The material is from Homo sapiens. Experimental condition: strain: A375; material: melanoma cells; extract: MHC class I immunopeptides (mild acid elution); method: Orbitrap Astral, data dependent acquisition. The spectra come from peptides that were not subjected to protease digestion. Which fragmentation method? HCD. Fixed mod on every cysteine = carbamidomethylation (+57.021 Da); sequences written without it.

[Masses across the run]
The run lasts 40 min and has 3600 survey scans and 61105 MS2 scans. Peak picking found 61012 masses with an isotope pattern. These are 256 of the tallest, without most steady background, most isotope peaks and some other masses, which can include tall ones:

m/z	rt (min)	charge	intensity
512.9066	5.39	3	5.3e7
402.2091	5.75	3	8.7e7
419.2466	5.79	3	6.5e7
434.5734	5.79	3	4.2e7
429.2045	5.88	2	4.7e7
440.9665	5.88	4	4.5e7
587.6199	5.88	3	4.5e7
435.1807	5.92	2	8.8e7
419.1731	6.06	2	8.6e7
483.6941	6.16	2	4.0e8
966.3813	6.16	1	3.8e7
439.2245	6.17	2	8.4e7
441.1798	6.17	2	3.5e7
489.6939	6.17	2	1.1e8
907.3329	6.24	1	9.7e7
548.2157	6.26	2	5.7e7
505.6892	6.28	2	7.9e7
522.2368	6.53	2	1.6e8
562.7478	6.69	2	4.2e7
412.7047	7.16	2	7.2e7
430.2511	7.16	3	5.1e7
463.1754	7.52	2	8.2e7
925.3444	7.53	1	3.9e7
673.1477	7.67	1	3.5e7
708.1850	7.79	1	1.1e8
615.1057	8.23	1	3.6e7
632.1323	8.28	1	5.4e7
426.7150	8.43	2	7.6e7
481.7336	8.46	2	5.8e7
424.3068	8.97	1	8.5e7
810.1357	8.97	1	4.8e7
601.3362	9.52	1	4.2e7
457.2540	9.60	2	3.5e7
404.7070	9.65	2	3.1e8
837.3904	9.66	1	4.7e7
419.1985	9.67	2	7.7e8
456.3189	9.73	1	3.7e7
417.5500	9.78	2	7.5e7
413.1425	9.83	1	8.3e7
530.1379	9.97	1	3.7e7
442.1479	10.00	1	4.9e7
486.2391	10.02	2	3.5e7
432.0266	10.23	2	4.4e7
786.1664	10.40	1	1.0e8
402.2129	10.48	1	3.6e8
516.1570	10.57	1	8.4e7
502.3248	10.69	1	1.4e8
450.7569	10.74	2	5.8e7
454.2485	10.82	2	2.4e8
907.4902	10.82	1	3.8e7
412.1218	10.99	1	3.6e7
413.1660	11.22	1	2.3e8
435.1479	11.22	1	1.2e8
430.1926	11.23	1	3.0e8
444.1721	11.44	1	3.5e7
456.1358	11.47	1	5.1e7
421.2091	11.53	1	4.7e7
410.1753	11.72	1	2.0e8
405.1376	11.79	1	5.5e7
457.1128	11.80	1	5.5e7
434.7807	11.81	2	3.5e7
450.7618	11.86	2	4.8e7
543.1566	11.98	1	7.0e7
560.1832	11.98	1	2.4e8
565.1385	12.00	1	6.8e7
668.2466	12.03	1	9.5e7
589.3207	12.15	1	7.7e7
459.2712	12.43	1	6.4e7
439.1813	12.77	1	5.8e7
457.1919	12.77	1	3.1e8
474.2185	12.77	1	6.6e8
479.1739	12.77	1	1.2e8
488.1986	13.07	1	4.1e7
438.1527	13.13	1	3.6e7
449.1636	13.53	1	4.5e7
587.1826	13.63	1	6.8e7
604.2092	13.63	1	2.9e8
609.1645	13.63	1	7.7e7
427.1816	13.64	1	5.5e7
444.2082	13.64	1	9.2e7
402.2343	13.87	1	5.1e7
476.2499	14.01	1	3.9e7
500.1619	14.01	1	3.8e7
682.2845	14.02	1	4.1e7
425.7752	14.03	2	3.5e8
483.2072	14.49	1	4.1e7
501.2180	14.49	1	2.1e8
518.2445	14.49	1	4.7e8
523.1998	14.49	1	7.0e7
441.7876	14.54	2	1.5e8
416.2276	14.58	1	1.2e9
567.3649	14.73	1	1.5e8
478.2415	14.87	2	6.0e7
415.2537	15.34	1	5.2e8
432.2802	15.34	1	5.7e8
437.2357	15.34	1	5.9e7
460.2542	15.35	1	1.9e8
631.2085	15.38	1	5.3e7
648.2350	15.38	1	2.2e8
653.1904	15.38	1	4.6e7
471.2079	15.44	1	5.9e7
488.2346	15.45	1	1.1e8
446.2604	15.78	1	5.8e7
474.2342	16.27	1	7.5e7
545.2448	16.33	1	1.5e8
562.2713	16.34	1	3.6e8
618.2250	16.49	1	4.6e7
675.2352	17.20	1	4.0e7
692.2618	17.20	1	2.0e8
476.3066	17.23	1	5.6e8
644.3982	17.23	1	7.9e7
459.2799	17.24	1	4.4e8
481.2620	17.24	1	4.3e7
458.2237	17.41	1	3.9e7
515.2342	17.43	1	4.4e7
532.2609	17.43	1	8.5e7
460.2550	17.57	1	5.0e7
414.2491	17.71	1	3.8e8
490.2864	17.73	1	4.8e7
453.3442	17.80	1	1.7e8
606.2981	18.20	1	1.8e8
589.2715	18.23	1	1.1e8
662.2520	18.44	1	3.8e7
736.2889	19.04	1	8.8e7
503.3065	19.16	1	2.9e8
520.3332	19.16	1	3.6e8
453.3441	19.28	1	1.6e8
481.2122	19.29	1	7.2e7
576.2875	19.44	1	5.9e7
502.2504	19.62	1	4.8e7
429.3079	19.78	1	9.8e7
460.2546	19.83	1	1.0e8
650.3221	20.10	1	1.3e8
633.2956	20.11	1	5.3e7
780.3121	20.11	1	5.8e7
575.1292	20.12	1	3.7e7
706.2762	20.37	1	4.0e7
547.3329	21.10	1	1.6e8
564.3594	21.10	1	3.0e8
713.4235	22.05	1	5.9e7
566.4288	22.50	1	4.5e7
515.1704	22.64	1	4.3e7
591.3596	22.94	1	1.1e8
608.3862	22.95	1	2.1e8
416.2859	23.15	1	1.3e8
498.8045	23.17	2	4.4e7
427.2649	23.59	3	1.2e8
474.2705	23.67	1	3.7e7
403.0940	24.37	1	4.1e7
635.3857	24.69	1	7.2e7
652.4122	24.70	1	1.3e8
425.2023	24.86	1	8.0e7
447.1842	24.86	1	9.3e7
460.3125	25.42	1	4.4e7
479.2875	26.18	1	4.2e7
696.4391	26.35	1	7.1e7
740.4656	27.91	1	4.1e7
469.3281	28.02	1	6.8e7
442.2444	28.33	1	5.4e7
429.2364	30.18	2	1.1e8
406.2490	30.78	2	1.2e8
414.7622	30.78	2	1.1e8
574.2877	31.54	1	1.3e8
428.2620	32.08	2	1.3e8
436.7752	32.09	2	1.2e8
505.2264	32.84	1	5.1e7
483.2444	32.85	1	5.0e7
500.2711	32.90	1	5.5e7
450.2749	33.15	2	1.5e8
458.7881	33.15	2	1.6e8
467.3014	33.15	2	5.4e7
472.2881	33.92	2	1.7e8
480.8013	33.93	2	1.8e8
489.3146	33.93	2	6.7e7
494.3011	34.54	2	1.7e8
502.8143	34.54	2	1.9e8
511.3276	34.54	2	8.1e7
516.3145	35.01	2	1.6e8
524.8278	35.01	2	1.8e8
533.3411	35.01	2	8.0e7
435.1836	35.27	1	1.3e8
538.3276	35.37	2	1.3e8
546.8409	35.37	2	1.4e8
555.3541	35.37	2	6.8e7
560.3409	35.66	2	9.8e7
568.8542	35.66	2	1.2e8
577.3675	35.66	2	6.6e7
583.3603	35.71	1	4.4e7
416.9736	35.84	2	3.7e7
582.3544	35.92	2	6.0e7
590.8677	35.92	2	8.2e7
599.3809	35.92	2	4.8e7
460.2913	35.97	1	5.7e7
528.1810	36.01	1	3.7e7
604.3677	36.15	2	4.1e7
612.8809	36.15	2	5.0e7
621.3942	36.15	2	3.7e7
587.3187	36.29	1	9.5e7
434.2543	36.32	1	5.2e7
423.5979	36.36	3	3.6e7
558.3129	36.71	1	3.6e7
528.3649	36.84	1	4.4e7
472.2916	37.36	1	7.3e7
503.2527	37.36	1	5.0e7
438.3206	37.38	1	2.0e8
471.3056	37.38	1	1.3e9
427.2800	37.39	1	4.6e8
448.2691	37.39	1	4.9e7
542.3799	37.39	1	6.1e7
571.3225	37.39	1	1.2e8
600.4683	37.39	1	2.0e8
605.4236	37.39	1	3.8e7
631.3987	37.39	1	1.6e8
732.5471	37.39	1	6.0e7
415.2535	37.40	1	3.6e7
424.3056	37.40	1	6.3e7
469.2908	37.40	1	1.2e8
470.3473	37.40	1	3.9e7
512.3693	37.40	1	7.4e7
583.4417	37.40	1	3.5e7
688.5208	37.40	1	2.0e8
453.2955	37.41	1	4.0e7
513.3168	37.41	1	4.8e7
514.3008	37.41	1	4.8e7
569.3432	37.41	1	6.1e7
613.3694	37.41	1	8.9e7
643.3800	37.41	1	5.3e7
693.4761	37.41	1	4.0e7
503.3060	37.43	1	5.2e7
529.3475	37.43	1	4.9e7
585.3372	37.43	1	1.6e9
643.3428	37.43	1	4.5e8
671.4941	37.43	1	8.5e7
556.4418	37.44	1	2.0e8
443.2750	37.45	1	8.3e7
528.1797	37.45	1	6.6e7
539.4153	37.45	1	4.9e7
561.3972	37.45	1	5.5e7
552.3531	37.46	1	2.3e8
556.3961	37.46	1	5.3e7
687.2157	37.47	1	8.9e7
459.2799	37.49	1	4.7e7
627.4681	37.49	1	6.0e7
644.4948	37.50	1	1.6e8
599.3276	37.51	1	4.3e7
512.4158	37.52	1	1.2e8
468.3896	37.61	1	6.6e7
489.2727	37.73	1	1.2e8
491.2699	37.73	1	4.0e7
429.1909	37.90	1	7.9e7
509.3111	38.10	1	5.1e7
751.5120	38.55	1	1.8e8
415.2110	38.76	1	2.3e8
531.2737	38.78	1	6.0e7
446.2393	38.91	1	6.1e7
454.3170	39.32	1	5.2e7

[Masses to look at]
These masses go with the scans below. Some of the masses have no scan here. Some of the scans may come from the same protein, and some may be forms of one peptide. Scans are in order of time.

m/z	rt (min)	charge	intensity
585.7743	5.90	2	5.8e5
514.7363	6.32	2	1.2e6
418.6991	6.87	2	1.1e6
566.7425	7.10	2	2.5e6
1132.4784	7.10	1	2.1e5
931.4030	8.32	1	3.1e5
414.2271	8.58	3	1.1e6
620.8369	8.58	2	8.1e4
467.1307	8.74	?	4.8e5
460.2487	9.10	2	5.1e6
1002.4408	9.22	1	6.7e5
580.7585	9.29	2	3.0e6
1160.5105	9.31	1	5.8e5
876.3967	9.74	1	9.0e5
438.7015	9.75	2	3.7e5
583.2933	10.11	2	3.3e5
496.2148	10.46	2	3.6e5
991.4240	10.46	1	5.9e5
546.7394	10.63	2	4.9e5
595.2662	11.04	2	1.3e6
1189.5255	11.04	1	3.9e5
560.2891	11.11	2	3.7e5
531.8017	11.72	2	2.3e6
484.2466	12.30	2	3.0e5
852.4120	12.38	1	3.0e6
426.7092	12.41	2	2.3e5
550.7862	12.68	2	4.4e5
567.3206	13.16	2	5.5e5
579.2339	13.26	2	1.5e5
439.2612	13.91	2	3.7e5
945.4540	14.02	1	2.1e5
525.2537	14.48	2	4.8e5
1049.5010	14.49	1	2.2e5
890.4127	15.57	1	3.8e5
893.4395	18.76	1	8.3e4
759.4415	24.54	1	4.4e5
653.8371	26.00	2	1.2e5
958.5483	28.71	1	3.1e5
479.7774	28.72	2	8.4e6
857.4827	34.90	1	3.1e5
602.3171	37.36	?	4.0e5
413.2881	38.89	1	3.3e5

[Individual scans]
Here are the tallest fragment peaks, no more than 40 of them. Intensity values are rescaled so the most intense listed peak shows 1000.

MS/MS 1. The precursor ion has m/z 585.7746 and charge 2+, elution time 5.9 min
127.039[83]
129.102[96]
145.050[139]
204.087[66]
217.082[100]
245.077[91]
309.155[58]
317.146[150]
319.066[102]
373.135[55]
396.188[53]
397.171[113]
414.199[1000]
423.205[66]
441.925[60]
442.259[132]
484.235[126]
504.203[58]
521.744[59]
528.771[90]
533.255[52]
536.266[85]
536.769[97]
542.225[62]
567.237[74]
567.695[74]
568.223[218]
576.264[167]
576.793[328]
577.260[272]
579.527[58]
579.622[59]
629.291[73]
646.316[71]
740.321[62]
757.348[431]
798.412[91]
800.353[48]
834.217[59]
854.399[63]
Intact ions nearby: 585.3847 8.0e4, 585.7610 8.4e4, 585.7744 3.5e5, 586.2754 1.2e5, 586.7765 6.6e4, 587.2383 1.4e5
Proposed peptides:
1. DEQKQQPPNS 99%
Source protein: Ubiquinone biosynthesis protein COQ9, mitochondrial (COQ9, O75208)
Assigned peaks:
y3 317.146
y4 414.199
y7 798.412
b2 245.077
b3 373.135
b5 629.291
b6 757.348
b7 854.399
b9++ 533.255
y4-H2O 396.188
y4-NH3 397.171
b6-NH3 740.321
a2 217.082
precursor-NH3++ 577.260
int(PPN) 309.155

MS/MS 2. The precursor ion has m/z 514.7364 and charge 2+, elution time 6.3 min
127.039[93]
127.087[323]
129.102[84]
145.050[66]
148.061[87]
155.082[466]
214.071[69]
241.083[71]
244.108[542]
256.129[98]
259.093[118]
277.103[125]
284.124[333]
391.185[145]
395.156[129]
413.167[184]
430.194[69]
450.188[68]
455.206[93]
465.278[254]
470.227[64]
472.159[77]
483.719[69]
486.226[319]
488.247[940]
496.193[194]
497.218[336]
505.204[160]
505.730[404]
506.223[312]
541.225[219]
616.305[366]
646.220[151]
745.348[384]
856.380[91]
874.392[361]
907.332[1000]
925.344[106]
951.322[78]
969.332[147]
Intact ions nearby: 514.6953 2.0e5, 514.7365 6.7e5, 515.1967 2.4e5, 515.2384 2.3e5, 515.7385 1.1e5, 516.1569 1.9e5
Proposed peptides:
1. GPEEQPRDT 99%
Source protein: Distal membrane-arm assembly complex protein 2 (DMAC2, Q9NW81)
Assigned peaks:
y4 488.247
y5 616.305
y6 745.348
y7 874.392
y8++ 486.226
b2 155.082
b3 284.124
b4 413.167
b5 541.225
b8++ 455.206
y7-H2O 856.380
b4-H2O 395.156
a2 127.087
a3 256.129
precursor-H2O++ 505.730
precursor-NH3++ 506.223
int(EE-H2O) 241.083
int(EE) 259.093

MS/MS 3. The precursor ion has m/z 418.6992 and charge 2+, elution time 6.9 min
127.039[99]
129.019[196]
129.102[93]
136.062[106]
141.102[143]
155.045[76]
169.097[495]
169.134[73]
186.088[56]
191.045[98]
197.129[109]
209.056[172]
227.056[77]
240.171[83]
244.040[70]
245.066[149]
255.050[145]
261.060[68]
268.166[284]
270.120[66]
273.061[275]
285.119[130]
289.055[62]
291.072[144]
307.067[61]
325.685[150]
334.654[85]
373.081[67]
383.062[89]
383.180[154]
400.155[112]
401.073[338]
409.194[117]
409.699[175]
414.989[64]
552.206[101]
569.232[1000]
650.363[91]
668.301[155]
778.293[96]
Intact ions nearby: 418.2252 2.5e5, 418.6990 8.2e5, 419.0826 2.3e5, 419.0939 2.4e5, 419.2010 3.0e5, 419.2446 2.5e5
Proposed peptides:
1. APVPSDNH 99%
Source protein: Apolipoprotein E (APOE, P02649)
Assigned peaks:
y2 270.120
y5 569.232
y5++ 285.119
y6 668.301
y6++ 334.654
y7++ 383.180
b2 169.097
b3 268.166
y5-NH3 552.206
a2 141.102
a3 240.171
int(PV-CO) 169.134
int(PV) 197.129

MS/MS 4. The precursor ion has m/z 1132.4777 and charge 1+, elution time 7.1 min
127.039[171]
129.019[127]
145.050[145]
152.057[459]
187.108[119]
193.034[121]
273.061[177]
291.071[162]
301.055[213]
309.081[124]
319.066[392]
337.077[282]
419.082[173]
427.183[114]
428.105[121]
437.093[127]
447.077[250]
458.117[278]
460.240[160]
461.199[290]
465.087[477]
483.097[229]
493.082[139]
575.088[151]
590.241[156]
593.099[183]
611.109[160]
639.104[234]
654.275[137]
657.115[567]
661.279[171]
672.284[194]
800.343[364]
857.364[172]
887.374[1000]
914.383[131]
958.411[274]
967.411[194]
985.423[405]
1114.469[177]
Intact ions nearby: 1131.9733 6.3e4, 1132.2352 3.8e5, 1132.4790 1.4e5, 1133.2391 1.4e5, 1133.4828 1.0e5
Proposed peptides:
1. SSAPEAEQGGAE 99%
Source protein: Y-box-binding protein 1 (YBX1, P67809)
Assigned peaks:
y5 461.199
y6 590.241
y7 661.279
y9 887.374
y10 958.411
b7 672.284
b8 800.343
b9 857.364
b10 914.383
b11 985.423
b7-H2O 654.275
b11-H2O 967.411
precursor-H2O 1114.469
int(PEAE) 427.183

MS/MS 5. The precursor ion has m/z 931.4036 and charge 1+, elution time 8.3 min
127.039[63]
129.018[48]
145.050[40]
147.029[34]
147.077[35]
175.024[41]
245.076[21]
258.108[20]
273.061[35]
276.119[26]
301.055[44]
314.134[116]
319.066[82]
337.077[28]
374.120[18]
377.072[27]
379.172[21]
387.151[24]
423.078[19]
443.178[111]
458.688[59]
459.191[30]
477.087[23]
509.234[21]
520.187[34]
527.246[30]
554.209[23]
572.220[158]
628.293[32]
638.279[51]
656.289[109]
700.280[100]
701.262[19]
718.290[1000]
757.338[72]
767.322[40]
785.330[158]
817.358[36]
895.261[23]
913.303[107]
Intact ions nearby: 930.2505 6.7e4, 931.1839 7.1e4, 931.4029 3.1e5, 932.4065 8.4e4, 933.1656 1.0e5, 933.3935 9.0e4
Proposed peptides:
1. GGVPTDEEQ 99%
Source protein: Cytochrome c oxidase subunit 5B, mitochondrial (COX5B, P10606)
Assigned peaks:
y1 147.077
y2 276.119
y4 520.187
y6 718.290
y7 817.358
b6 527.246
b7 656.289
b8 785.330
y2-H2O 258.108
y3-H2O 387.151
y6-H2O 700.280
y6-NH3 701.262
b6-H2O 509.234
b7-H2O 638.279
b8-H2O 767.322
a7 628.293
a8 757.338
int(DE) 245.076
int(PTD) 314.134
int(DEE) 374.120
int(PTDE) 443.178
int(PTDEE) 572.220

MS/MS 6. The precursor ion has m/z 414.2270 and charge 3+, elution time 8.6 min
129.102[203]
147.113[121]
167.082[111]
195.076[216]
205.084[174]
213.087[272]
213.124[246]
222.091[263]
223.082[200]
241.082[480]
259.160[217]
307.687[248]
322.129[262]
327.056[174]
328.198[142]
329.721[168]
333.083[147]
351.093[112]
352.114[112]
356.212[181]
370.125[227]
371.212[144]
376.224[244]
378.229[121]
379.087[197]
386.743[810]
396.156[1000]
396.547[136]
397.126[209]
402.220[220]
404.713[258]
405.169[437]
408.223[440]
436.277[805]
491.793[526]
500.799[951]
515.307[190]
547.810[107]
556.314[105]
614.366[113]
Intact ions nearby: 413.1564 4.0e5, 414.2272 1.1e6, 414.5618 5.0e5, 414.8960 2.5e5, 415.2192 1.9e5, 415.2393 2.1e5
Proposed peptides:
1. (pyro)-QEEVNINRKK 99%
Source protein: Septin-9 (SEPTIN9, Q9UHD8)
Assigned peaks:
y1 147.113
y5++ 329.721
y6++ 386.743
y7++ 436.277
y8++ 500.799
b2 241.082
b3 370.125
y1-H2O 129.102
y6-NH3++ 378.229
y8-H2O++ 491.793
y9-H2O++ 556.314
b3-H2O 352.114
a2 213.087
precursor-H2O+++ 408.223

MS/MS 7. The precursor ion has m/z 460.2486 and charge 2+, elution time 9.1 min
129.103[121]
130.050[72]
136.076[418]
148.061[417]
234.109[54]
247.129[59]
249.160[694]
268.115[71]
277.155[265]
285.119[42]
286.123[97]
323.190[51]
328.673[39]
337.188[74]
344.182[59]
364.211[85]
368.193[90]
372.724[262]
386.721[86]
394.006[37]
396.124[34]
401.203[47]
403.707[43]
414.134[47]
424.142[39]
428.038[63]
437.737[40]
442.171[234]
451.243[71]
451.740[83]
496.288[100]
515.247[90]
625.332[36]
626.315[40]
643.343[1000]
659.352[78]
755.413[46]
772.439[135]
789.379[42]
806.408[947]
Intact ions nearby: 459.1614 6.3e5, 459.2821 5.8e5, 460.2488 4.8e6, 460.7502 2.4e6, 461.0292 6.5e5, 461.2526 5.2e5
Proposed peptides:
1. IYKNGPVE 99%
Source protein: Cathepsin B (CTSB, P07858)
Assigned peaks:
y1 148.061
y2 247.129
y3 344.182
y4 401.203
y5 515.247
y6 643.343
y7 806.408
y7++ 403.707
b2 277.155
b6++ 337.188
b7 772.439
b7++ 386.721
y1-H2O 130.050
y6-H2O 625.332
y6-NH3 626.315
y7-NH3 789.379
b6-NH3++ 328.673
b7-NH3 755.413
a2 249.160
precursor-H2O++ 451.243
precursor-NH3++ 451.740
int(NGPV) 368.193
immonium Y 136.076

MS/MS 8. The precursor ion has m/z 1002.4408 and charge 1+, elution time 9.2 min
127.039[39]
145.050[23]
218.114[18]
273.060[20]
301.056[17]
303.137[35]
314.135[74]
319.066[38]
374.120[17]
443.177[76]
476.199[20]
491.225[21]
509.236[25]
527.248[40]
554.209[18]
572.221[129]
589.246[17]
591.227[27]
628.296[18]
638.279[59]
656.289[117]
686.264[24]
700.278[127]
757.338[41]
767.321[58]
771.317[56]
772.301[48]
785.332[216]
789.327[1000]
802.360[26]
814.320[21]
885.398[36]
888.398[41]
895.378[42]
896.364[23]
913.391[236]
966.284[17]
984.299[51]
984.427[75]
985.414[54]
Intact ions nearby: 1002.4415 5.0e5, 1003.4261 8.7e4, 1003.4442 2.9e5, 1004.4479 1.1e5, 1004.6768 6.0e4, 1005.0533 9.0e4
Against scan 5, the neutral mass is about 71.04 Da heavier. Shared peaks include that scan's b6, b7 and b8. Moved by the same mass: scan 5's y1 to 218.114 (y2 here), y4 to 591.227 (y5 here), y6 to 789.327 (y7 here), y7 to 888.398 (y8 here).
Proposed peptides:
1. GGVPTDEEQA 99%
Source protein: Cytochrome c oxidase subunit 5B, mitochondrial (COX5B, P10606)
Assigned peaks:
y2 218.114
y4 476.199
y5 591.227
y7 789.327
y8 888.398
b6 527.248
b7 656.289
b8 785.332
b9 913.391
y7-H2O 771.317
y7-NH3 772.301
b6-H2O 509.236
b7-H2O 638.279
b8-H2O 767.321
b9-H2O 895.378
b9-NH3 896.364
a7 628.296
a8 757.338
a9 885.398
precursor-H2O 984.427
precursor-NH3 985.414
int(PTD) 314.135
int(DEE) 374.120
int(PTDE) 443.177
int(PTDEE) 572.221
int(PTDEEQ) 700.278

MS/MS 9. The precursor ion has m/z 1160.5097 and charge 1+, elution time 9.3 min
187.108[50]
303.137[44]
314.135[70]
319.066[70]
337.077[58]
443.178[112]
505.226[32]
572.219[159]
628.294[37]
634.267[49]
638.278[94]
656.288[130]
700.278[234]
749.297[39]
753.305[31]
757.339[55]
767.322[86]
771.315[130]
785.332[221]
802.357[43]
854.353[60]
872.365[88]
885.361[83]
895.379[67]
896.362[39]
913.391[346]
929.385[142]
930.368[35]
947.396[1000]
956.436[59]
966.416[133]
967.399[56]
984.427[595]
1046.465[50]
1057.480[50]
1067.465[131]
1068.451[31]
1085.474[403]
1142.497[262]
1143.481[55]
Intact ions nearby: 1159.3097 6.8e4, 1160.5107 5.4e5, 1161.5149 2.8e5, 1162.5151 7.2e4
Against scan 8, the neutral mass is about 158.07 Da heavier. The peaks in common include scan 8's b7, b8 and b9. Shifted by that mass: scan 8's y4 to 634.267 (y6 here), y5 to 749.297 (y7 here), y7 to 947.396 (y9 here), y8 to 1046.465 (y10 here).
Proposed peptides:
1. GGVPTDEEQATG 99%
Source protein: Cytochrome c oxidase subunit 5B, mitochondrial (COX5B, P10606)
Assigned peaks:
y5 505.226
y6 634.267
y7 749.297
y9 947.396
y10 1046.465
b7 656.288
b8 785.332
b9 913.391
b10 984.427
b11 1085.474
y9-H2O 929.385
y9-NH3 930.368
b7-H2O 638.278
b8-H2O 767.322
b9-H2O 895.379
b9-NH3 896.362
b10-H2O 966.416
b10-NH3 967.399
b11-H2O 1067.465
b11-NH3 1068.451
a7 628.294
a8 757.339
a10 956.436
a11 1057.480
precursor-H2O 1142.497
precursor-NH3 1143.481
int(PTD) 314.135
int(PTDE) 443.178
int(PTDEE) 572.219
int(PTDEEQ) 700.278

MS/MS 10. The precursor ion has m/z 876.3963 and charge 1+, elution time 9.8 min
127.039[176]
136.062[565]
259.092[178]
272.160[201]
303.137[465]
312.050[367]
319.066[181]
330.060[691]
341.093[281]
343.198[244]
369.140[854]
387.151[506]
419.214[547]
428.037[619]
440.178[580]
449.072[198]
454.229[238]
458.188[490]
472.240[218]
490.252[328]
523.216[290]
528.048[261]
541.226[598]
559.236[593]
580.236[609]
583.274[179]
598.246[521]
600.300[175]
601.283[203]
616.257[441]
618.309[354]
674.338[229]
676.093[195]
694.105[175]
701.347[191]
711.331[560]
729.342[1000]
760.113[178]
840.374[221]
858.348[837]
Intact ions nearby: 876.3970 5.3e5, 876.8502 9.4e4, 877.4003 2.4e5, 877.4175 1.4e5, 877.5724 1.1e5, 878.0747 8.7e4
Proposed peptides:
1. EEQATGLE 99%
Source protein: Cytochrome c oxidase subunit 5B, mitochondrial (COX5B, P10606)
Assigned peaks:
y4 419.214
y5 490.252
y6 618.309
b2 259.092
b3 387.151
b4 458.188
b5 559.236
b6 616.257
b7 729.342
y5-H2O 472.240
y6-H2O 600.300
y6-NH3 601.283
b4-H2O 440.178
b5-H2O 541.226
b6-H2O 598.246
b7-H2O 711.331
a7 701.347
int(TGL) 272.160
int(ATGL) 343.198

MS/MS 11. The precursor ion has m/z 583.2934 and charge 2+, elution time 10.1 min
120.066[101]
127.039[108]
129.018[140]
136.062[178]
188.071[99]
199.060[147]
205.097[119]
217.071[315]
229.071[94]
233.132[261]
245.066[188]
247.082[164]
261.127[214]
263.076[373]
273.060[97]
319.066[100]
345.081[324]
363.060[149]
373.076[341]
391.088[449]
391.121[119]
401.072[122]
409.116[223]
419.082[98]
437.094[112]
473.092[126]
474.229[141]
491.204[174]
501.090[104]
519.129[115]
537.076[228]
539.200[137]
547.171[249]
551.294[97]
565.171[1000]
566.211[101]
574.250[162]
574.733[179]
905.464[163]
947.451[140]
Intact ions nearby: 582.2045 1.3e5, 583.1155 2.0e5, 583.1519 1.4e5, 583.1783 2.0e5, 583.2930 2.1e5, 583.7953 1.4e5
Proposed peptides:
1. M(ox)LSAEEKAAVT 90%
Source protein: Hemoglobin fetal subunit beta (P02081, Bos taurus) (or a close relative), a common contaminant
Assigned peaks:
y1 120.066
y9 905.464
b2 261.127
b9 947.451
b9++ 474.229
a2 233.132
precursor-CH4SO++ 551.294

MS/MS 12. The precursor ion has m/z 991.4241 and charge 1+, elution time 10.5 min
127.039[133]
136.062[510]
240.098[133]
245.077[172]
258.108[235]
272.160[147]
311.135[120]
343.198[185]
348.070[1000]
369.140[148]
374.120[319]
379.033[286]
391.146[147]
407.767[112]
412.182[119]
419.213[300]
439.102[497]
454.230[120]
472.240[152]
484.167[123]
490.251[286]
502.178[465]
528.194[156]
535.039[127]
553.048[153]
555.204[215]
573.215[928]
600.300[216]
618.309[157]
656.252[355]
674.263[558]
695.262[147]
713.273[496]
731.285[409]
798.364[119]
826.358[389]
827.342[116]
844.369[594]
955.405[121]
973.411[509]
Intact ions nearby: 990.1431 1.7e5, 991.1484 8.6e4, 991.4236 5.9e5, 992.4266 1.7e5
Relative to scan 10, this peptide measures about 115.03 Da heavier. The peaks in common include scan 10's y4, y5 and y6. Shifted by that mass: that scan's b2 to 374.120 (b3 here), b3 to 502.178 (b4 here), b4 to 573.215 (b5 here), b5 to 674.263 (b6 here), b6 to 731.285 (b7 here).
Proposed peptides:
1. DEEQATGLE 99%
Source protein: Cytochrome c oxidase subunit 5B, mitochondrial (COX5B, P10606)
Assigned peaks:
y4 419.213
y5 490.251
y6 618.309
b2 245.077
b3 374.120
b4 502.178
b5 573.215
b6 674.263
b7 731.285
b8 844.369
y5-H2O 472.240
y6-H2O 600.300
b4-H2O 484.167
b5-H2O 555.204
b6-H2O 656.252
b7-H2O 713.273
b8-H2O 826.358
b8-NH3 827.342
precursor-H2O 973.411
int(EQ-H2O) 240.098
int(EQ) 258.108
int(TGL) 272.160
int(ATGL) 343.198

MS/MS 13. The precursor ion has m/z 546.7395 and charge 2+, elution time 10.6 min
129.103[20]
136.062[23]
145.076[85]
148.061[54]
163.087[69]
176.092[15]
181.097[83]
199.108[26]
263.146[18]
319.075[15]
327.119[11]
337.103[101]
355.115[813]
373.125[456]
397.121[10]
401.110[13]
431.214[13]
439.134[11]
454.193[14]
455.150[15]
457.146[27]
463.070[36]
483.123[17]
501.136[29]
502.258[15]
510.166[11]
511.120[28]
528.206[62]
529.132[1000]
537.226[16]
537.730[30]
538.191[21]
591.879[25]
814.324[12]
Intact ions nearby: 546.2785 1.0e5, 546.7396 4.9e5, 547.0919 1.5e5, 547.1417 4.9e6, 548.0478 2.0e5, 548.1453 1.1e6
Proposed peptides:
1. TDEEQATGLE 60%
2. none of these 40%
Source protein: Cytochrome c oxidase subunit 5B, mitochondrial (COX5B, P10606), if the peptide is right
Assigned peaks:
y1 148.061
b4-H2O 457.146
b8-H2O 814.324
precursor-H2O++ 537.730

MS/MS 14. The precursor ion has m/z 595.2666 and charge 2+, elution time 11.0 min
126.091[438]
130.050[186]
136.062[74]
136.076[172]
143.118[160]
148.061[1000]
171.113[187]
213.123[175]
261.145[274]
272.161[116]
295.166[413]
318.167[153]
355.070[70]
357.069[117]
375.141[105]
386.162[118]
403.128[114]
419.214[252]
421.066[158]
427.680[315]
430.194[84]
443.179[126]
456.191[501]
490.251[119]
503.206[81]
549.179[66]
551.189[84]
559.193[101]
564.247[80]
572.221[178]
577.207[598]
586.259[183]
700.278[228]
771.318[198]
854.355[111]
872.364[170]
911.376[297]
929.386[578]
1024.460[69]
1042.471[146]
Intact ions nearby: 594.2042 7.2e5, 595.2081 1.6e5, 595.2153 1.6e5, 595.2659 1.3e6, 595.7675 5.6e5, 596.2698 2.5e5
Against scan 12, the neutral mass is about 198.10 Da heavier. Shared peaks include scan 12's y4 and y5. Shifted by that mass: that scan's b2 to 443.179 (b4 here), b3 to 572.221 (b5 here), b4 to 700.278 (b6 here), b5 to 771.318 (b7 here), b6 to 872.364 (b8 here).
Proposed peptides:
1. PTDEEQATGLE 99%
Source protein: Cytochrome c oxidase subunit 5B, mitochondrial (COX5B, P10606)
Assigned peaks:
y1 148.061
y2 261.145
y3 318.167
y4 419.214
y5 490.251
b4 443.179
b5 572.221
b6 700.278
b7 771.318
b8 872.364
b9 929.386
b10 1042.471
y1-H2O 130.050
b8-H2O 854.355
b9-H2O 911.376
b10-H2O 1024.460
a2 171.113
precursor-H2O++ 586.259
int(TGL) 272.161
int(EQAT) 430.194

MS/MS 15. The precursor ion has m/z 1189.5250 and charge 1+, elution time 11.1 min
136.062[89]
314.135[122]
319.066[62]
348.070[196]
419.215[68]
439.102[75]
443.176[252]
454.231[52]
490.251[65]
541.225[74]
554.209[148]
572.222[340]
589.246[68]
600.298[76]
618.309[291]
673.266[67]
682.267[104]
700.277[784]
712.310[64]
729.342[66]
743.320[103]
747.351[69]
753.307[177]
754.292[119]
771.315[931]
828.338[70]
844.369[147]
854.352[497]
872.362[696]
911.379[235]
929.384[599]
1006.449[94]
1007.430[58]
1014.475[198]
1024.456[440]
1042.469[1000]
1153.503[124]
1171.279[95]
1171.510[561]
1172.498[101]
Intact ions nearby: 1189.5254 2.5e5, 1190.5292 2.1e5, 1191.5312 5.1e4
The same neutral mass as scan 14, at another charge and at about the same time. The peaks in common include scan 14's b5, b6, b7, b8, b9, b10, y4 and y5.
Proposed peptides:
1. PTDEEQATGLE 99%
Source protein: Cytochrome c oxidase subunit 5B, mitochondrial (COX5B, P10606)
Assigned peaks:
y4 419.215
y5 490.251
y6 618.309
y7 747.351
b3 314.135
b4 443.176
b5 572.222
b6 700.277
b7 771.315
b8 872.362
b9 929.384
b10 1042.469
y6-H2O 600.298
y7-H2O 729.342
b5-H2O 554.209
b6-H2O 682.267
b7-H2O 753.307
b7-NH3 754.292
b8-H2O 854.352
b9-H2O 911.379
b10-H2O 1024.456
a7 743.320
a8 844.369
a10 1014.475
precursor-H2O 1171.510
precursor-NH3 1172.498

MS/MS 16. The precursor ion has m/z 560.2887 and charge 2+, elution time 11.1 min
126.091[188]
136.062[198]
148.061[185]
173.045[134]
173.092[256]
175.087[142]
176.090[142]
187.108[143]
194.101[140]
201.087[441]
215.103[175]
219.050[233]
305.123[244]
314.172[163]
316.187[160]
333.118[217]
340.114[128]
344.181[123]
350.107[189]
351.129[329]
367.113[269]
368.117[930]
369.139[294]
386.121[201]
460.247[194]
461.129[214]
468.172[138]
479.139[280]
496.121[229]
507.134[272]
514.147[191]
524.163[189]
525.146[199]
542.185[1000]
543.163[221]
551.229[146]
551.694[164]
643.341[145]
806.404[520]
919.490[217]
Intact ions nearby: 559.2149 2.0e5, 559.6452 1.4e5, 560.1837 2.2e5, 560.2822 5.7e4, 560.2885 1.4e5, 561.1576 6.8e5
Compared with scan 7, this peptide measures about 200.08 Da heavier. The peaks in common include that scan's y1, y3, y6 and y7.
Proposed peptides:
1. AEIYKNGPVE 99%
Source protein: Cathepsin B (CTSB, P07858)
Assigned peaks:
y1 148.061
y3 344.181
y6 643.341
y7 806.404
y8 919.490
y8++ 460.247
b2 201.087
b3 314.172
a2 173.092

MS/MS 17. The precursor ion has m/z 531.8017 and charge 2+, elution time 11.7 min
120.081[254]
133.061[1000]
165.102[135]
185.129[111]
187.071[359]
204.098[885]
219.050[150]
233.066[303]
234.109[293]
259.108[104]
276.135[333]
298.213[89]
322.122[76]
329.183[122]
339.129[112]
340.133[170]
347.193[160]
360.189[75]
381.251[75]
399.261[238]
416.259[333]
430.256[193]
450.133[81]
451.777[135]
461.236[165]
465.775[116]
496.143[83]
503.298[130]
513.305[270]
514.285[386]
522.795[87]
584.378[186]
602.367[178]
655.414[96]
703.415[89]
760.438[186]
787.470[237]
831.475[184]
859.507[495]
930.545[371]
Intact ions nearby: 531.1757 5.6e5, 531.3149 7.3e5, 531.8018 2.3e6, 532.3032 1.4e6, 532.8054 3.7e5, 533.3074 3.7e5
Proposed peptides:
1. FQKVVTGVAN 99%
Source protein: Hemoglobin fetal subunit beta (P02081, Bos taurus) (or a close relative), a common contaminant
Assigned peaks:
y1 133.061
y2 204.098
y4 360.189
y5 461.236
y8 787.470
b2 276.135
b4 503.298
b5 602.367
b6 703.415
b7 760.438
b8 859.507
b8++ 430.256
b9 930.545
b9++ 465.775
y2-NH3 187.071
b2-NH3 259.108
precursor-H2O++ 522.795
int(TGVA) 329.183
immonium F 120.081

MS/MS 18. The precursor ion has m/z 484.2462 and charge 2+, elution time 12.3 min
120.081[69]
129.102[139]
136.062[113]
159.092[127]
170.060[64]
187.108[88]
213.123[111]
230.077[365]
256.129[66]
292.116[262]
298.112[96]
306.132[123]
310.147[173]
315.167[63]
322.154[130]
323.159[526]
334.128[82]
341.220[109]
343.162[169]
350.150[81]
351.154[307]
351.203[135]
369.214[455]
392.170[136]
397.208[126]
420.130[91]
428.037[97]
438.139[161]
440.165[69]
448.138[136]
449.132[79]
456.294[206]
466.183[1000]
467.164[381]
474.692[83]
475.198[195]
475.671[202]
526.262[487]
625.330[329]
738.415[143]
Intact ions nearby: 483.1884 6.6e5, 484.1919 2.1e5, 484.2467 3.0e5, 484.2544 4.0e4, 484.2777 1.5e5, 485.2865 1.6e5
Proposed peptides:
1. DNLVTRSY 90%
Source protein: Prelamin-A/C (LMNA, P02545)
Assigned peaks:
y4 526.262
y5 625.330
y6 738.415
b2 230.077
b3 343.162
a3 315.167

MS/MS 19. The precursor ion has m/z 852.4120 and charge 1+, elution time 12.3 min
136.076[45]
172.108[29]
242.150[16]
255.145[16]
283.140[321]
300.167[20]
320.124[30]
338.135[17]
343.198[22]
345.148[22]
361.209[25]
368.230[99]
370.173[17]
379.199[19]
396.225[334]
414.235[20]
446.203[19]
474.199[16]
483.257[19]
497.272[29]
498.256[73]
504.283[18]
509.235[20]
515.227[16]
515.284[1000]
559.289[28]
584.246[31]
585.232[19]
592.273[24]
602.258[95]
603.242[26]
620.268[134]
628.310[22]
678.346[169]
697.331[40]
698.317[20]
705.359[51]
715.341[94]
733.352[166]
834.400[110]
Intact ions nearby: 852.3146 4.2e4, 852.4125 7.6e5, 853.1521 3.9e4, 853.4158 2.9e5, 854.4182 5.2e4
Proposed peptides:
1. SSYPGQIT 99%
Source protein: Trypsin (P00761, Sus scrofa), a common contaminant
Assigned peaks:
y3 361.209
y5 515.284
y6 678.346
b3 338.135
b6 620.268
b7 733.352
y3-H2O 343.198
y5-H2O 497.272
y5-NH3 498.256
b5-H2O 474.199
b6-H2O 602.258
b6-NH3 603.242
b7-H2O 715.341
a6 592.273
a7 705.359
precursor-H2O 834.400
int(QI) 242.150
int(PGQ) 283.140
int(PGQI) 396.225
int(YPGQ) 446.203
immonium Y 136.076

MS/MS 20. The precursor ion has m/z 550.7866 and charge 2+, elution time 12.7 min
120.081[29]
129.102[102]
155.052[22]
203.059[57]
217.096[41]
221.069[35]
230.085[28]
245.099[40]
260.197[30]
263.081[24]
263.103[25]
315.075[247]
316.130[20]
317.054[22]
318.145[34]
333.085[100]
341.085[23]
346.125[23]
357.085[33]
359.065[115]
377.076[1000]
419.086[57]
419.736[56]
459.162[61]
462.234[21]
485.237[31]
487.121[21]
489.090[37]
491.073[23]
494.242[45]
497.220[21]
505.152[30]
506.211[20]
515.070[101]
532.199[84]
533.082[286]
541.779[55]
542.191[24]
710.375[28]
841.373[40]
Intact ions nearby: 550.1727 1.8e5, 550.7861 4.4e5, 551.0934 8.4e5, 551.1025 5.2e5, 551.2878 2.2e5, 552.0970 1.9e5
Proposed peptides:
1. FDKATYDKL 90%
Source protein: Small ribosomal subunit protein eS25 (RPS25, P62851)
Assigned peaks:
y2 260.197
y6 710.375
y7++ 419.736
b2 263.103
b4 462.234
b7 841.373
b8++ 485.237
precursor-H2O++ 541.779
immonium F 120.081

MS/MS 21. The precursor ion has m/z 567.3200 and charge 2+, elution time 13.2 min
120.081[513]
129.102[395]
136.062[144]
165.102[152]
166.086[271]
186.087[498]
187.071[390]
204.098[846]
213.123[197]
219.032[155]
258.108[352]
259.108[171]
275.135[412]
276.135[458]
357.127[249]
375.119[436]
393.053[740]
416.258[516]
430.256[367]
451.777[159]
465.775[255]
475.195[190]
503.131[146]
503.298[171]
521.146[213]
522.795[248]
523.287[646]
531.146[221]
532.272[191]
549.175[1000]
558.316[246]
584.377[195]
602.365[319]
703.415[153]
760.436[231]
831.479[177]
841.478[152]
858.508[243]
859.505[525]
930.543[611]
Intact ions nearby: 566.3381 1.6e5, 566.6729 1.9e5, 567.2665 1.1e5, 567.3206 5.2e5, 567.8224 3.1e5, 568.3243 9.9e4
Against scan 17, the neutral mass is about 71.04 Da heavier. The peaks in common include that scan's b4, b5, b6, b7, b8, b8++, b9 and b9++. Shifted by that mass: that scan's y1 to 204.098 (y2 here), y2 to 275.135 (y3 here), y5 to 532.272 (y6 here), y8 to 858.508 (y9 here).
Proposed peptides:
1. FQKVVTGVANA 99%
Source protein: Hemoglobin fetal subunit beta (P02081, Bos taurus) (or a close relative), a common contaminant
Assigned peaks:
y2 204.098
y3 275.135
y6 532.272
y9 858.508
b2 276.135
b4 503.298
b5 602.365
b6 703.415
b7 760.436
b8 859.505
b8++ 430.256
b9 930.543
b9++ 465.775
b10++ 522.795
y2-H2O 186.087
y2-NH3 187.071
y3-NH3 258.108
b2-NH3 259.108
precursor-H2O++ 558.316
immonium F 120.081

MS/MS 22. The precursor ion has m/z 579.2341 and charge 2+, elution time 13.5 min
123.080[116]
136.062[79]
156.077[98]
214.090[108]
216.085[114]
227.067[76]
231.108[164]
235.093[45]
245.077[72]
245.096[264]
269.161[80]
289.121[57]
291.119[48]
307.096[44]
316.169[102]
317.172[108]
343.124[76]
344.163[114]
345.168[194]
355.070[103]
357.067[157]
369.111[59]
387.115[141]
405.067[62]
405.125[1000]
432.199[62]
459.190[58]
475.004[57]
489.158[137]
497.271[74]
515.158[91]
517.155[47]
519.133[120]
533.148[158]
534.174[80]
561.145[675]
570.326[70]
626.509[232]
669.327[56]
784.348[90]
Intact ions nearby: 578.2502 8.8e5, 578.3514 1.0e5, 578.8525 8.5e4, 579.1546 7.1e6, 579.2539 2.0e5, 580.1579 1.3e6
Proposed peptides:
1. EDEDGDDLLH 90%
Source protein: Prelamin-A/C (LMNA, P02545)
Assigned peaks:
y1 156.077
y2 269.161
y4 497.271
y6 669.327
y7 784.348
b2 245.077
b2-H2O 227.067

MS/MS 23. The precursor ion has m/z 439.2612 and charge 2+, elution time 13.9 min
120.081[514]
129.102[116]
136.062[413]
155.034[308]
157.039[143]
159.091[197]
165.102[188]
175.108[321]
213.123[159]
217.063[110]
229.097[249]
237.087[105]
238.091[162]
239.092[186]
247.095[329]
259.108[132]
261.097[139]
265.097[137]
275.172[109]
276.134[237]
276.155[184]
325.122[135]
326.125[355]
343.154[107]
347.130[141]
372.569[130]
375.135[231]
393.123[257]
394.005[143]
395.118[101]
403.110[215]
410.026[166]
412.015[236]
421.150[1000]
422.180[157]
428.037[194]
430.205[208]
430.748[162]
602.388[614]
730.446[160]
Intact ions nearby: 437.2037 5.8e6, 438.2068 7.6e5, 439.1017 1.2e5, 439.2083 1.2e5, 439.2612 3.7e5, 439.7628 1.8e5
Compared with scan 17, the neutral mass is about 185.08 Da lighter. The peaks in common include scan 17's b2. Moved by the same mass: scan 17's y4 to 175.108 (y2 here), y5 to 276.155 (y3 here).
Proposed peptides:
1. FQKVVTGV 99%
Source protein: Hemoglobin fetal subunit beta (P02081, Bos taurus) (or a close relative), a common contaminant
Assigned peaks:
y2 175.108
y3 276.155
y7 730.446
b2 276.134
b2-NH3 259.108
precursor-NH3++ 430.748
immonium F 120.081

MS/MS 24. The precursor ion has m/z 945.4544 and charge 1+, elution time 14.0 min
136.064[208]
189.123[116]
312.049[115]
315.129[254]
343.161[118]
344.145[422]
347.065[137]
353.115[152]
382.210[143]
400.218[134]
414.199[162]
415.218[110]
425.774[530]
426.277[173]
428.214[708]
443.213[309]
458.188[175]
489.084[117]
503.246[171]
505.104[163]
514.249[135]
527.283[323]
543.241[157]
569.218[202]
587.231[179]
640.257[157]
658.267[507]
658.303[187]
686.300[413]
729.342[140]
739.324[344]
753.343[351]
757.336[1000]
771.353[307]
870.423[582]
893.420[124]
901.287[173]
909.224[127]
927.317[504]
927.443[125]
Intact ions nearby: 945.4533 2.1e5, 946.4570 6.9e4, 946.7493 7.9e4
Proposed peptides:
1. VDEVGGEALG 99%
Source protein: Hemoglobin fetal subunit beta (P02081, Bos taurus) (or a close relative), a common contaminant
Assigned peaks:
y2 189.123
y6 503.246
b3 344.145
b4 443.213
b7 686.300
b8 757.336
b9 870.423
y5-H2O 428.214
b8-H2O 739.324
a4 415.218
a7 658.303
a8 729.342
precursor-H2O 927.443
int(GGEA) 315.129
int(EVGG) 343.161

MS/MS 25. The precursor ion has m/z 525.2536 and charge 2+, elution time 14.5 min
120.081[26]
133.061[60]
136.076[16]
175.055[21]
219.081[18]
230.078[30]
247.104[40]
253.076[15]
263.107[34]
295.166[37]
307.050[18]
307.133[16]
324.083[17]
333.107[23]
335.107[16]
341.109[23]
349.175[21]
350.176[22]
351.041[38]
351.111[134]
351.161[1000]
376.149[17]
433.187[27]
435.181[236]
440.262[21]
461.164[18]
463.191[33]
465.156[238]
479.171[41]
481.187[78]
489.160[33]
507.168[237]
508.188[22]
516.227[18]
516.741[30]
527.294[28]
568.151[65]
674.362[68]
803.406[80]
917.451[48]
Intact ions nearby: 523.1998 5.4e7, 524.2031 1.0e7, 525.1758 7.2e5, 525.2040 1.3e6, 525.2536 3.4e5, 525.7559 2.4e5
Proposed peptides:
1. (ac)-AVRASFENN 99%
Source protein: Eukaryotic translation initiation factor 6 (EIF6, P56537)
Assigned peaks:
y1 133.061
y2 247.104
y3 376.149
b4 440.262
b5 527.294
b6 674.362
b7 803.406
b8 917.451
y2-NH3 230.078
precursor-NH3++ 516.741
immonium F 120.081

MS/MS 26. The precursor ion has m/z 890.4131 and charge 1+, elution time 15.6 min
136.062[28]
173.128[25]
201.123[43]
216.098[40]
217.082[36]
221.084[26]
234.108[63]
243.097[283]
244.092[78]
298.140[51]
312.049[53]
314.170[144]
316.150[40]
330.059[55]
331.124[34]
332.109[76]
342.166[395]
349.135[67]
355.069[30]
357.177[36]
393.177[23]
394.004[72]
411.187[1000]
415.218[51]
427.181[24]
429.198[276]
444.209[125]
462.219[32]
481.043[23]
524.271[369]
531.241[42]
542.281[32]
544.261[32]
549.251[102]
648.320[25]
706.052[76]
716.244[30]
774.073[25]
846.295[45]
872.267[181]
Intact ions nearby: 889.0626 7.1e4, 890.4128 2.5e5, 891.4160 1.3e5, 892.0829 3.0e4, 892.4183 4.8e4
Proposed peptides:
1. (ac)-AEVSIDQS 99%
Source protein: Coiled-coil domain-containing protein 50 (CCDC50, Q8IVM0)
Assigned peaks:
y2 234.108
y3 349.135
y4 462.219
y5 549.251
y6 648.320
b2 243.097
b3 342.166
b4 429.198
b5 542.281
y2-H2O 216.098
y3-H2O 331.124
y4-H2O 444.209
y5-H2O 531.241
b4-H2O 411.187
b5-H2O 524.271
a3 314.170
int(SI-CO) 173.128
int(SI) 201.123
int(DQ) 244.092
int(EVS-H2O) 298.140
int(EVS) 316.150
int(IDQ) 357.177
int(VSID) 415.218

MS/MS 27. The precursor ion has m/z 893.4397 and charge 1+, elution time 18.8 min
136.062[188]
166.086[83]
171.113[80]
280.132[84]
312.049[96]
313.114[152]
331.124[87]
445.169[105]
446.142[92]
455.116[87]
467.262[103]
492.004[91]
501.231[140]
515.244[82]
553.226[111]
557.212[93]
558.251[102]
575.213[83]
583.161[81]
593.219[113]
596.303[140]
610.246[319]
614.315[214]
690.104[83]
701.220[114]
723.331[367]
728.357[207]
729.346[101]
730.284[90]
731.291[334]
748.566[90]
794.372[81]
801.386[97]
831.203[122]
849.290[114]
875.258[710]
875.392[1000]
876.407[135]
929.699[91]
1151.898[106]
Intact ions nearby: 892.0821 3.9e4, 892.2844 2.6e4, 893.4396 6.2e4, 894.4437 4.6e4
Proposed peptides:
1. VAIGGSENF 99%
Source protein: Eukaryotic translation initiation factor 6 (EIF6, P56537)
Assigned peaks:
y1 166.086
y2 280.132
y5 553.226
y6 610.246
y7 723.331
y8 794.372
b2 171.113
b7 614.315
b8 728.357
y6-NH3 593.219
b6-H2O 467.262
b7-H2O 596.303
precursor-NH3 876.407
int(SEN-H2O) 313.114
int(SEN) 331.124

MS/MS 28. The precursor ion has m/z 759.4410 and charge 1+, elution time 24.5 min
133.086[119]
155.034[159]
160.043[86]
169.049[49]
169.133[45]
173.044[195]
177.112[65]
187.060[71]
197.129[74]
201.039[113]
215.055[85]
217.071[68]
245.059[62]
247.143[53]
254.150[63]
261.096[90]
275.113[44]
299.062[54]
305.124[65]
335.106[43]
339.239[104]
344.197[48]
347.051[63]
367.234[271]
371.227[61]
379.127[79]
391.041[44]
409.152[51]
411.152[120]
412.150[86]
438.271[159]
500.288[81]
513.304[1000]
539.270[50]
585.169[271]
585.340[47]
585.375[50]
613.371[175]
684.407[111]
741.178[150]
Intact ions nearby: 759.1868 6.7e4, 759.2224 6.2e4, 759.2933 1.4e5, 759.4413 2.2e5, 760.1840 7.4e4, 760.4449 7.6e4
Proposed peptides:
1. FVPVGIAG 95%
Source protein: HIG1 domain family member 1A, mitochondrial (HIGD1A, Q9Y241)
Assigned peaks:
y6 513.304
b2 247.143
b3 344.197
b5 500.288
b6 613.371
b7 684.407
a6 585.375
int(PVG) 254.150
int(PVGI) 367.234
int(PVGIA) 438.271

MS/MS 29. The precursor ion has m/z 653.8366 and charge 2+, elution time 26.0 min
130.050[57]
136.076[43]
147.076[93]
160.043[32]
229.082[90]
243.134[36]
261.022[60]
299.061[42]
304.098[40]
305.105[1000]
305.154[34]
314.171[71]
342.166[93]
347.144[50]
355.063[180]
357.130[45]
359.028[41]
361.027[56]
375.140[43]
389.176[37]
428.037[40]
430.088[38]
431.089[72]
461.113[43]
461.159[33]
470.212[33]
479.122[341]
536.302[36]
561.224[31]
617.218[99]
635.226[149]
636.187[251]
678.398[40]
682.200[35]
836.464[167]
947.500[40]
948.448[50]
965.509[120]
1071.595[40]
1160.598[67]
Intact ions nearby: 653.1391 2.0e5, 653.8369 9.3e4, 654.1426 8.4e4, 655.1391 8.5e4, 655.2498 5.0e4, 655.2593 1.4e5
Proposed peptides:
1. (ac)-GEIEGTYRVLQ 99%
Source protein: FERM, ARHGEF and pleckstrin domain-containing protein 2 (FARP2, O94887)
Assigned peaks:
y1 147.076
y5 678.398
y7 836.464
y8 965.509
b2 229.082
b3 342.166
b8 948.448
b10 1160.598
y1-NH3 130.050
y2-NH3 243.134
y8-H2O 947.500
a3 314.171
immonium Y 136.076

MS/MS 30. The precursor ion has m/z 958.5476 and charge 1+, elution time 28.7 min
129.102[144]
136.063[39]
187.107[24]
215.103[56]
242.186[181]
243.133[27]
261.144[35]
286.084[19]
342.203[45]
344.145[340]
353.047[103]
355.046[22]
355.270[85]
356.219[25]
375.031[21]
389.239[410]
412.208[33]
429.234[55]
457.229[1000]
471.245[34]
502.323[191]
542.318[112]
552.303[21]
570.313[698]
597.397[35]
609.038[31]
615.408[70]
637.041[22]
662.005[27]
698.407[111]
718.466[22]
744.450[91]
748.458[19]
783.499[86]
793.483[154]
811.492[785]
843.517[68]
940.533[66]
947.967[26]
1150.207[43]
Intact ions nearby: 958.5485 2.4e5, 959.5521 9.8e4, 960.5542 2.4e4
Proposed peptides:
1. DVELLKLE 99%
Source protein: Peptidyl-prolyl cis-trans isomerase FKBP1A (FKBP1A, P62942) (or a close relative)
Assigned peaks:
y2 261.144
y3 389.239
y4 502.323
y5 615.408
y6 744.450
y7 843.517
b2 215.103
b3 344.145
b4 457.229
b5 570.313
b6 698.407
b7 811.492
y2-H2O 243.133
y5-H2O 597.397
b5-H2O 552.303
b7-H2O 793.483
a2 187.107
a4 429.234
a5 542.318
a7 783.499
precursor-H2O 940.533
int(LK) 242.186
int(VEL) 342.203
int(LLK) 355.270
int(ELL) 356.219

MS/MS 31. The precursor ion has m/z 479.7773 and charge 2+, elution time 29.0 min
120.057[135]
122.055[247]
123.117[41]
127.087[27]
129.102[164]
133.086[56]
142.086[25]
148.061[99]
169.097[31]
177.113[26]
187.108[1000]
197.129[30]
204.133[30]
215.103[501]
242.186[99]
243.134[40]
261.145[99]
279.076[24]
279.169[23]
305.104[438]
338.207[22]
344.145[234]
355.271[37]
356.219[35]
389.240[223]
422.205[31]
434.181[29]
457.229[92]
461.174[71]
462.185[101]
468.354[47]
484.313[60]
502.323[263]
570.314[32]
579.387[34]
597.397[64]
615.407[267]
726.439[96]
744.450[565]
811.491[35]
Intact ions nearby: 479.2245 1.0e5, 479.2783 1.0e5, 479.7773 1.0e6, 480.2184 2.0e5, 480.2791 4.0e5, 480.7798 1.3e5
The same neutral mass as scan 30, at another charge and at about the same time. The peaks in common include that scan's b4, b5, b7, y2, y3, y4, y5 and y6.
Proposed peptides:
1. DVELLKLE 99%
Source protein: Peptidyl-prolyl cis-trans isomerase FKBP1A (FKBP1A, P62942) (or a close relative)
Assigned peaks:
y1 148.061
y2 261.145
y3 389.240
y4 502.323
y5 615.407
y6 744.450
b2 215.103
b3 344.145
b4 457.229
b5 570.314
b7 811.491
y2-H2O 243.134
y4-H2O 484.313
y5-H2O 597.397
y6-H2O 726.439
a2 187.108
int(LK) 242.186
int(ELL-H2O) 338.207
int(LLK) 355.271
int(ELL) 356.219
int(LLKL) 468.354

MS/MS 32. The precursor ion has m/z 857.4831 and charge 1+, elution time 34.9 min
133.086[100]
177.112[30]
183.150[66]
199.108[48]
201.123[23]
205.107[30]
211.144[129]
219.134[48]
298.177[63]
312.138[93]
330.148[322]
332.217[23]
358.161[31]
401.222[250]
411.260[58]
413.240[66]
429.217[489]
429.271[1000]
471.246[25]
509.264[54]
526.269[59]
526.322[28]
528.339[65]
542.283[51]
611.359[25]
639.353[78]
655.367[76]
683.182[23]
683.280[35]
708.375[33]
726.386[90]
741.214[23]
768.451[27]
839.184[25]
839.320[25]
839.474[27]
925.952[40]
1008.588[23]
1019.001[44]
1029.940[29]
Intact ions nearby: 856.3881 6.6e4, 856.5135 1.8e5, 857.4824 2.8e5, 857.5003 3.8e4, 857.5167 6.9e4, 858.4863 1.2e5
Proposed peptides:
1. PTMVPLSL 99%
Source protein: Myc-associated zinc finger protein (MAZ, P56270)
Assigned peaks:
y2 219.134
y3 332.217
y4 429.271
y5 528.339
b2 199.108
b3 330.148
b4 429.217
b5 526.269
b6 639.353
b7 726.386
y2-H2O 201.123
y4-H2O 411.260
b7-H2O 708.375
a4 401.222
a6 611.359
precursor-H2O 839.474
int(PL-CO) 183.150
int(PL) 211.144
int(PLS) 298.177

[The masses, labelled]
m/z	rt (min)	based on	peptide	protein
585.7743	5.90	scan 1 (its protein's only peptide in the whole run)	DEQKQQPPNS	COQ9 (rests on one peptide)
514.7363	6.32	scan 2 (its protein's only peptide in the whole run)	GPEEQPRDT	DMAC2 (rests on one peptide)
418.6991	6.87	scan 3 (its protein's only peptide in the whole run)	APVPSDNH	APOE (rests on one peptide)
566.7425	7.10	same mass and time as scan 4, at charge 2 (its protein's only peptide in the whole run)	SSAPEAEQGGAE	YBX1 (rests on one peptide)
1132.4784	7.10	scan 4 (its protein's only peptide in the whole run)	SSAPEAEQGGAE	YBX1 (rests on one peptide)
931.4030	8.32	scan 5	GGVPTDEEQ	COX5B
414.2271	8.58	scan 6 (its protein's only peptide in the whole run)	(pyro)-QEEVNINRKK	SEPTIN9 (rests on one peptide)
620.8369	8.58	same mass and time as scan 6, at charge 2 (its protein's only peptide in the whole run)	(pyro)-QEEVNINRKK	SEPTIN9 (rests on one peptide)
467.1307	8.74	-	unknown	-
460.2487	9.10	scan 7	IYKNGPVE	CTSB
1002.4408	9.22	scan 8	GGVPTDEEQA	COX5B
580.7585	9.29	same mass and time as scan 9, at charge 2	GGVPTDEEQATG	COX5B
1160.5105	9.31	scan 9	GGVPTDEEQATG	COX5B
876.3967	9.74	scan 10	EEQATGLE	COX5B
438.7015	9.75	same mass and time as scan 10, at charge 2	EEQATGLE	COX5B
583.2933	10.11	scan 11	M(ox)LSAEEKAAVT	Hemoglobin fetal subunit beta (P02081) of Bos taurus (or a close relative), a contaminant
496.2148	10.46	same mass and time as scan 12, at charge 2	DEEQATGLE	COX5B
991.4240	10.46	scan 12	DEEQATGLE	COX5B
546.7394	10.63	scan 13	TDEEQATGLE (uncertain)	COX5B, if the peptide is right
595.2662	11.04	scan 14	PTDEEQATGLE	COX5B
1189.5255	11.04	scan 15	PTDEEQATGLE	COX5B
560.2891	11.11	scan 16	AEIYKNGPVE	CTSB
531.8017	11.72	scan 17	FQKVVTGVAN	Hemoglobin fetal subunit beta (P02081) of Bos taurus (or a close relative), a contaminant
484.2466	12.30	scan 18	DNLVTRSY	LMNA
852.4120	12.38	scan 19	SSYPGQIT	Trypsin (P00761) of Sus scrofa, a contaminant
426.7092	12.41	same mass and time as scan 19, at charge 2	SSYPGQIT	Trypsin (P00761) of Sus scrofa, a contaminant
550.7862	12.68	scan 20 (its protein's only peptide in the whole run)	FDKATYDKL	RPS25 (rests on one peptide)
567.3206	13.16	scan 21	FQKVVTGVANA	Hemoglobin fetal subunit beta (P02081) of Bos taurus (or a close relative), a contaminant
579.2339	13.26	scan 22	EDEDGDDLLH	LMNA
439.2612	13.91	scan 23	FQKVVTGV	Hemoglobin fetal subunit beta (P02081) of Bos taurus (or a close relative), a contaminant
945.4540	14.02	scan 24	VDEVGGEALG	Hemoglobin fetal subunit beta (P02081) of Bos taurus (or a close relative), a contaminant
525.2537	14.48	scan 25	(ac)-AVRASFENN	EIF6
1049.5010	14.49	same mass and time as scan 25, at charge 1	(ac)-AVRASFENN	EIF6
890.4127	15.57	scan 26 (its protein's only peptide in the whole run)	(ac)-AEVSIDQS	CCDC50 (rests on one peptide)
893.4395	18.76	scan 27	VAIGGSENF	EIF6
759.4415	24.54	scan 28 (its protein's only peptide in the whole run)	FVPVGIAG	HIGD1A (rests on one peptide)
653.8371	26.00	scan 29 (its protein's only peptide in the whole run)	(ac)-GEIEGTYRVLQ	FARP2 (rests on one peptide)
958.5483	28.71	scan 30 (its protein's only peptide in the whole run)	DVELLKLE	FKBP1A (or a close relative) (rests on one peptide)
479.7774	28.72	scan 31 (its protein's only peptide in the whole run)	DVELLKLE	FKBP1A (or a close relative) (rests on one peptide)
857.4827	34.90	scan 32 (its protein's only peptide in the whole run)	PTMVPLSL	MAZ (rests on one peptide)
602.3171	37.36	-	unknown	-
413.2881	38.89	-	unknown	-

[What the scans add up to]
- Scans 5, 8, 9, 10, 12, 14 and 15: 6 peptides of Cytochrome c oxidase subunit 5B, mitochondrial (COX5B, P10606). These scans cover residues 35-48 of its 129 residues. Scan 13 may belong here too.
- Scans 7 and 16: 2 peptides of Cathepsin B (CTSB, P07858). These scans cover residues 241-250 of its 339 residues.
- Scans 11, 17, 21, 23 and 24: 5 peptides of Hemoglobin fetal subunit beta (P02081, Bos taurus), a common contaminant. These scans cover residues 1-11, 19-28 and 129-139 of its 145 residues.
- Scans 18 and 22: 2 peptides of Prelamin-A/C (LMNA, P02545). These scans cover residues 554-563 and 639-646 of its 664 residues.
- Scans 25 and 27: 2 peptides of Eukaryotic translation initiation factor 6 (EIF6, P56537). These scans cover residues 2-10 and 26-34 of its 245 residues.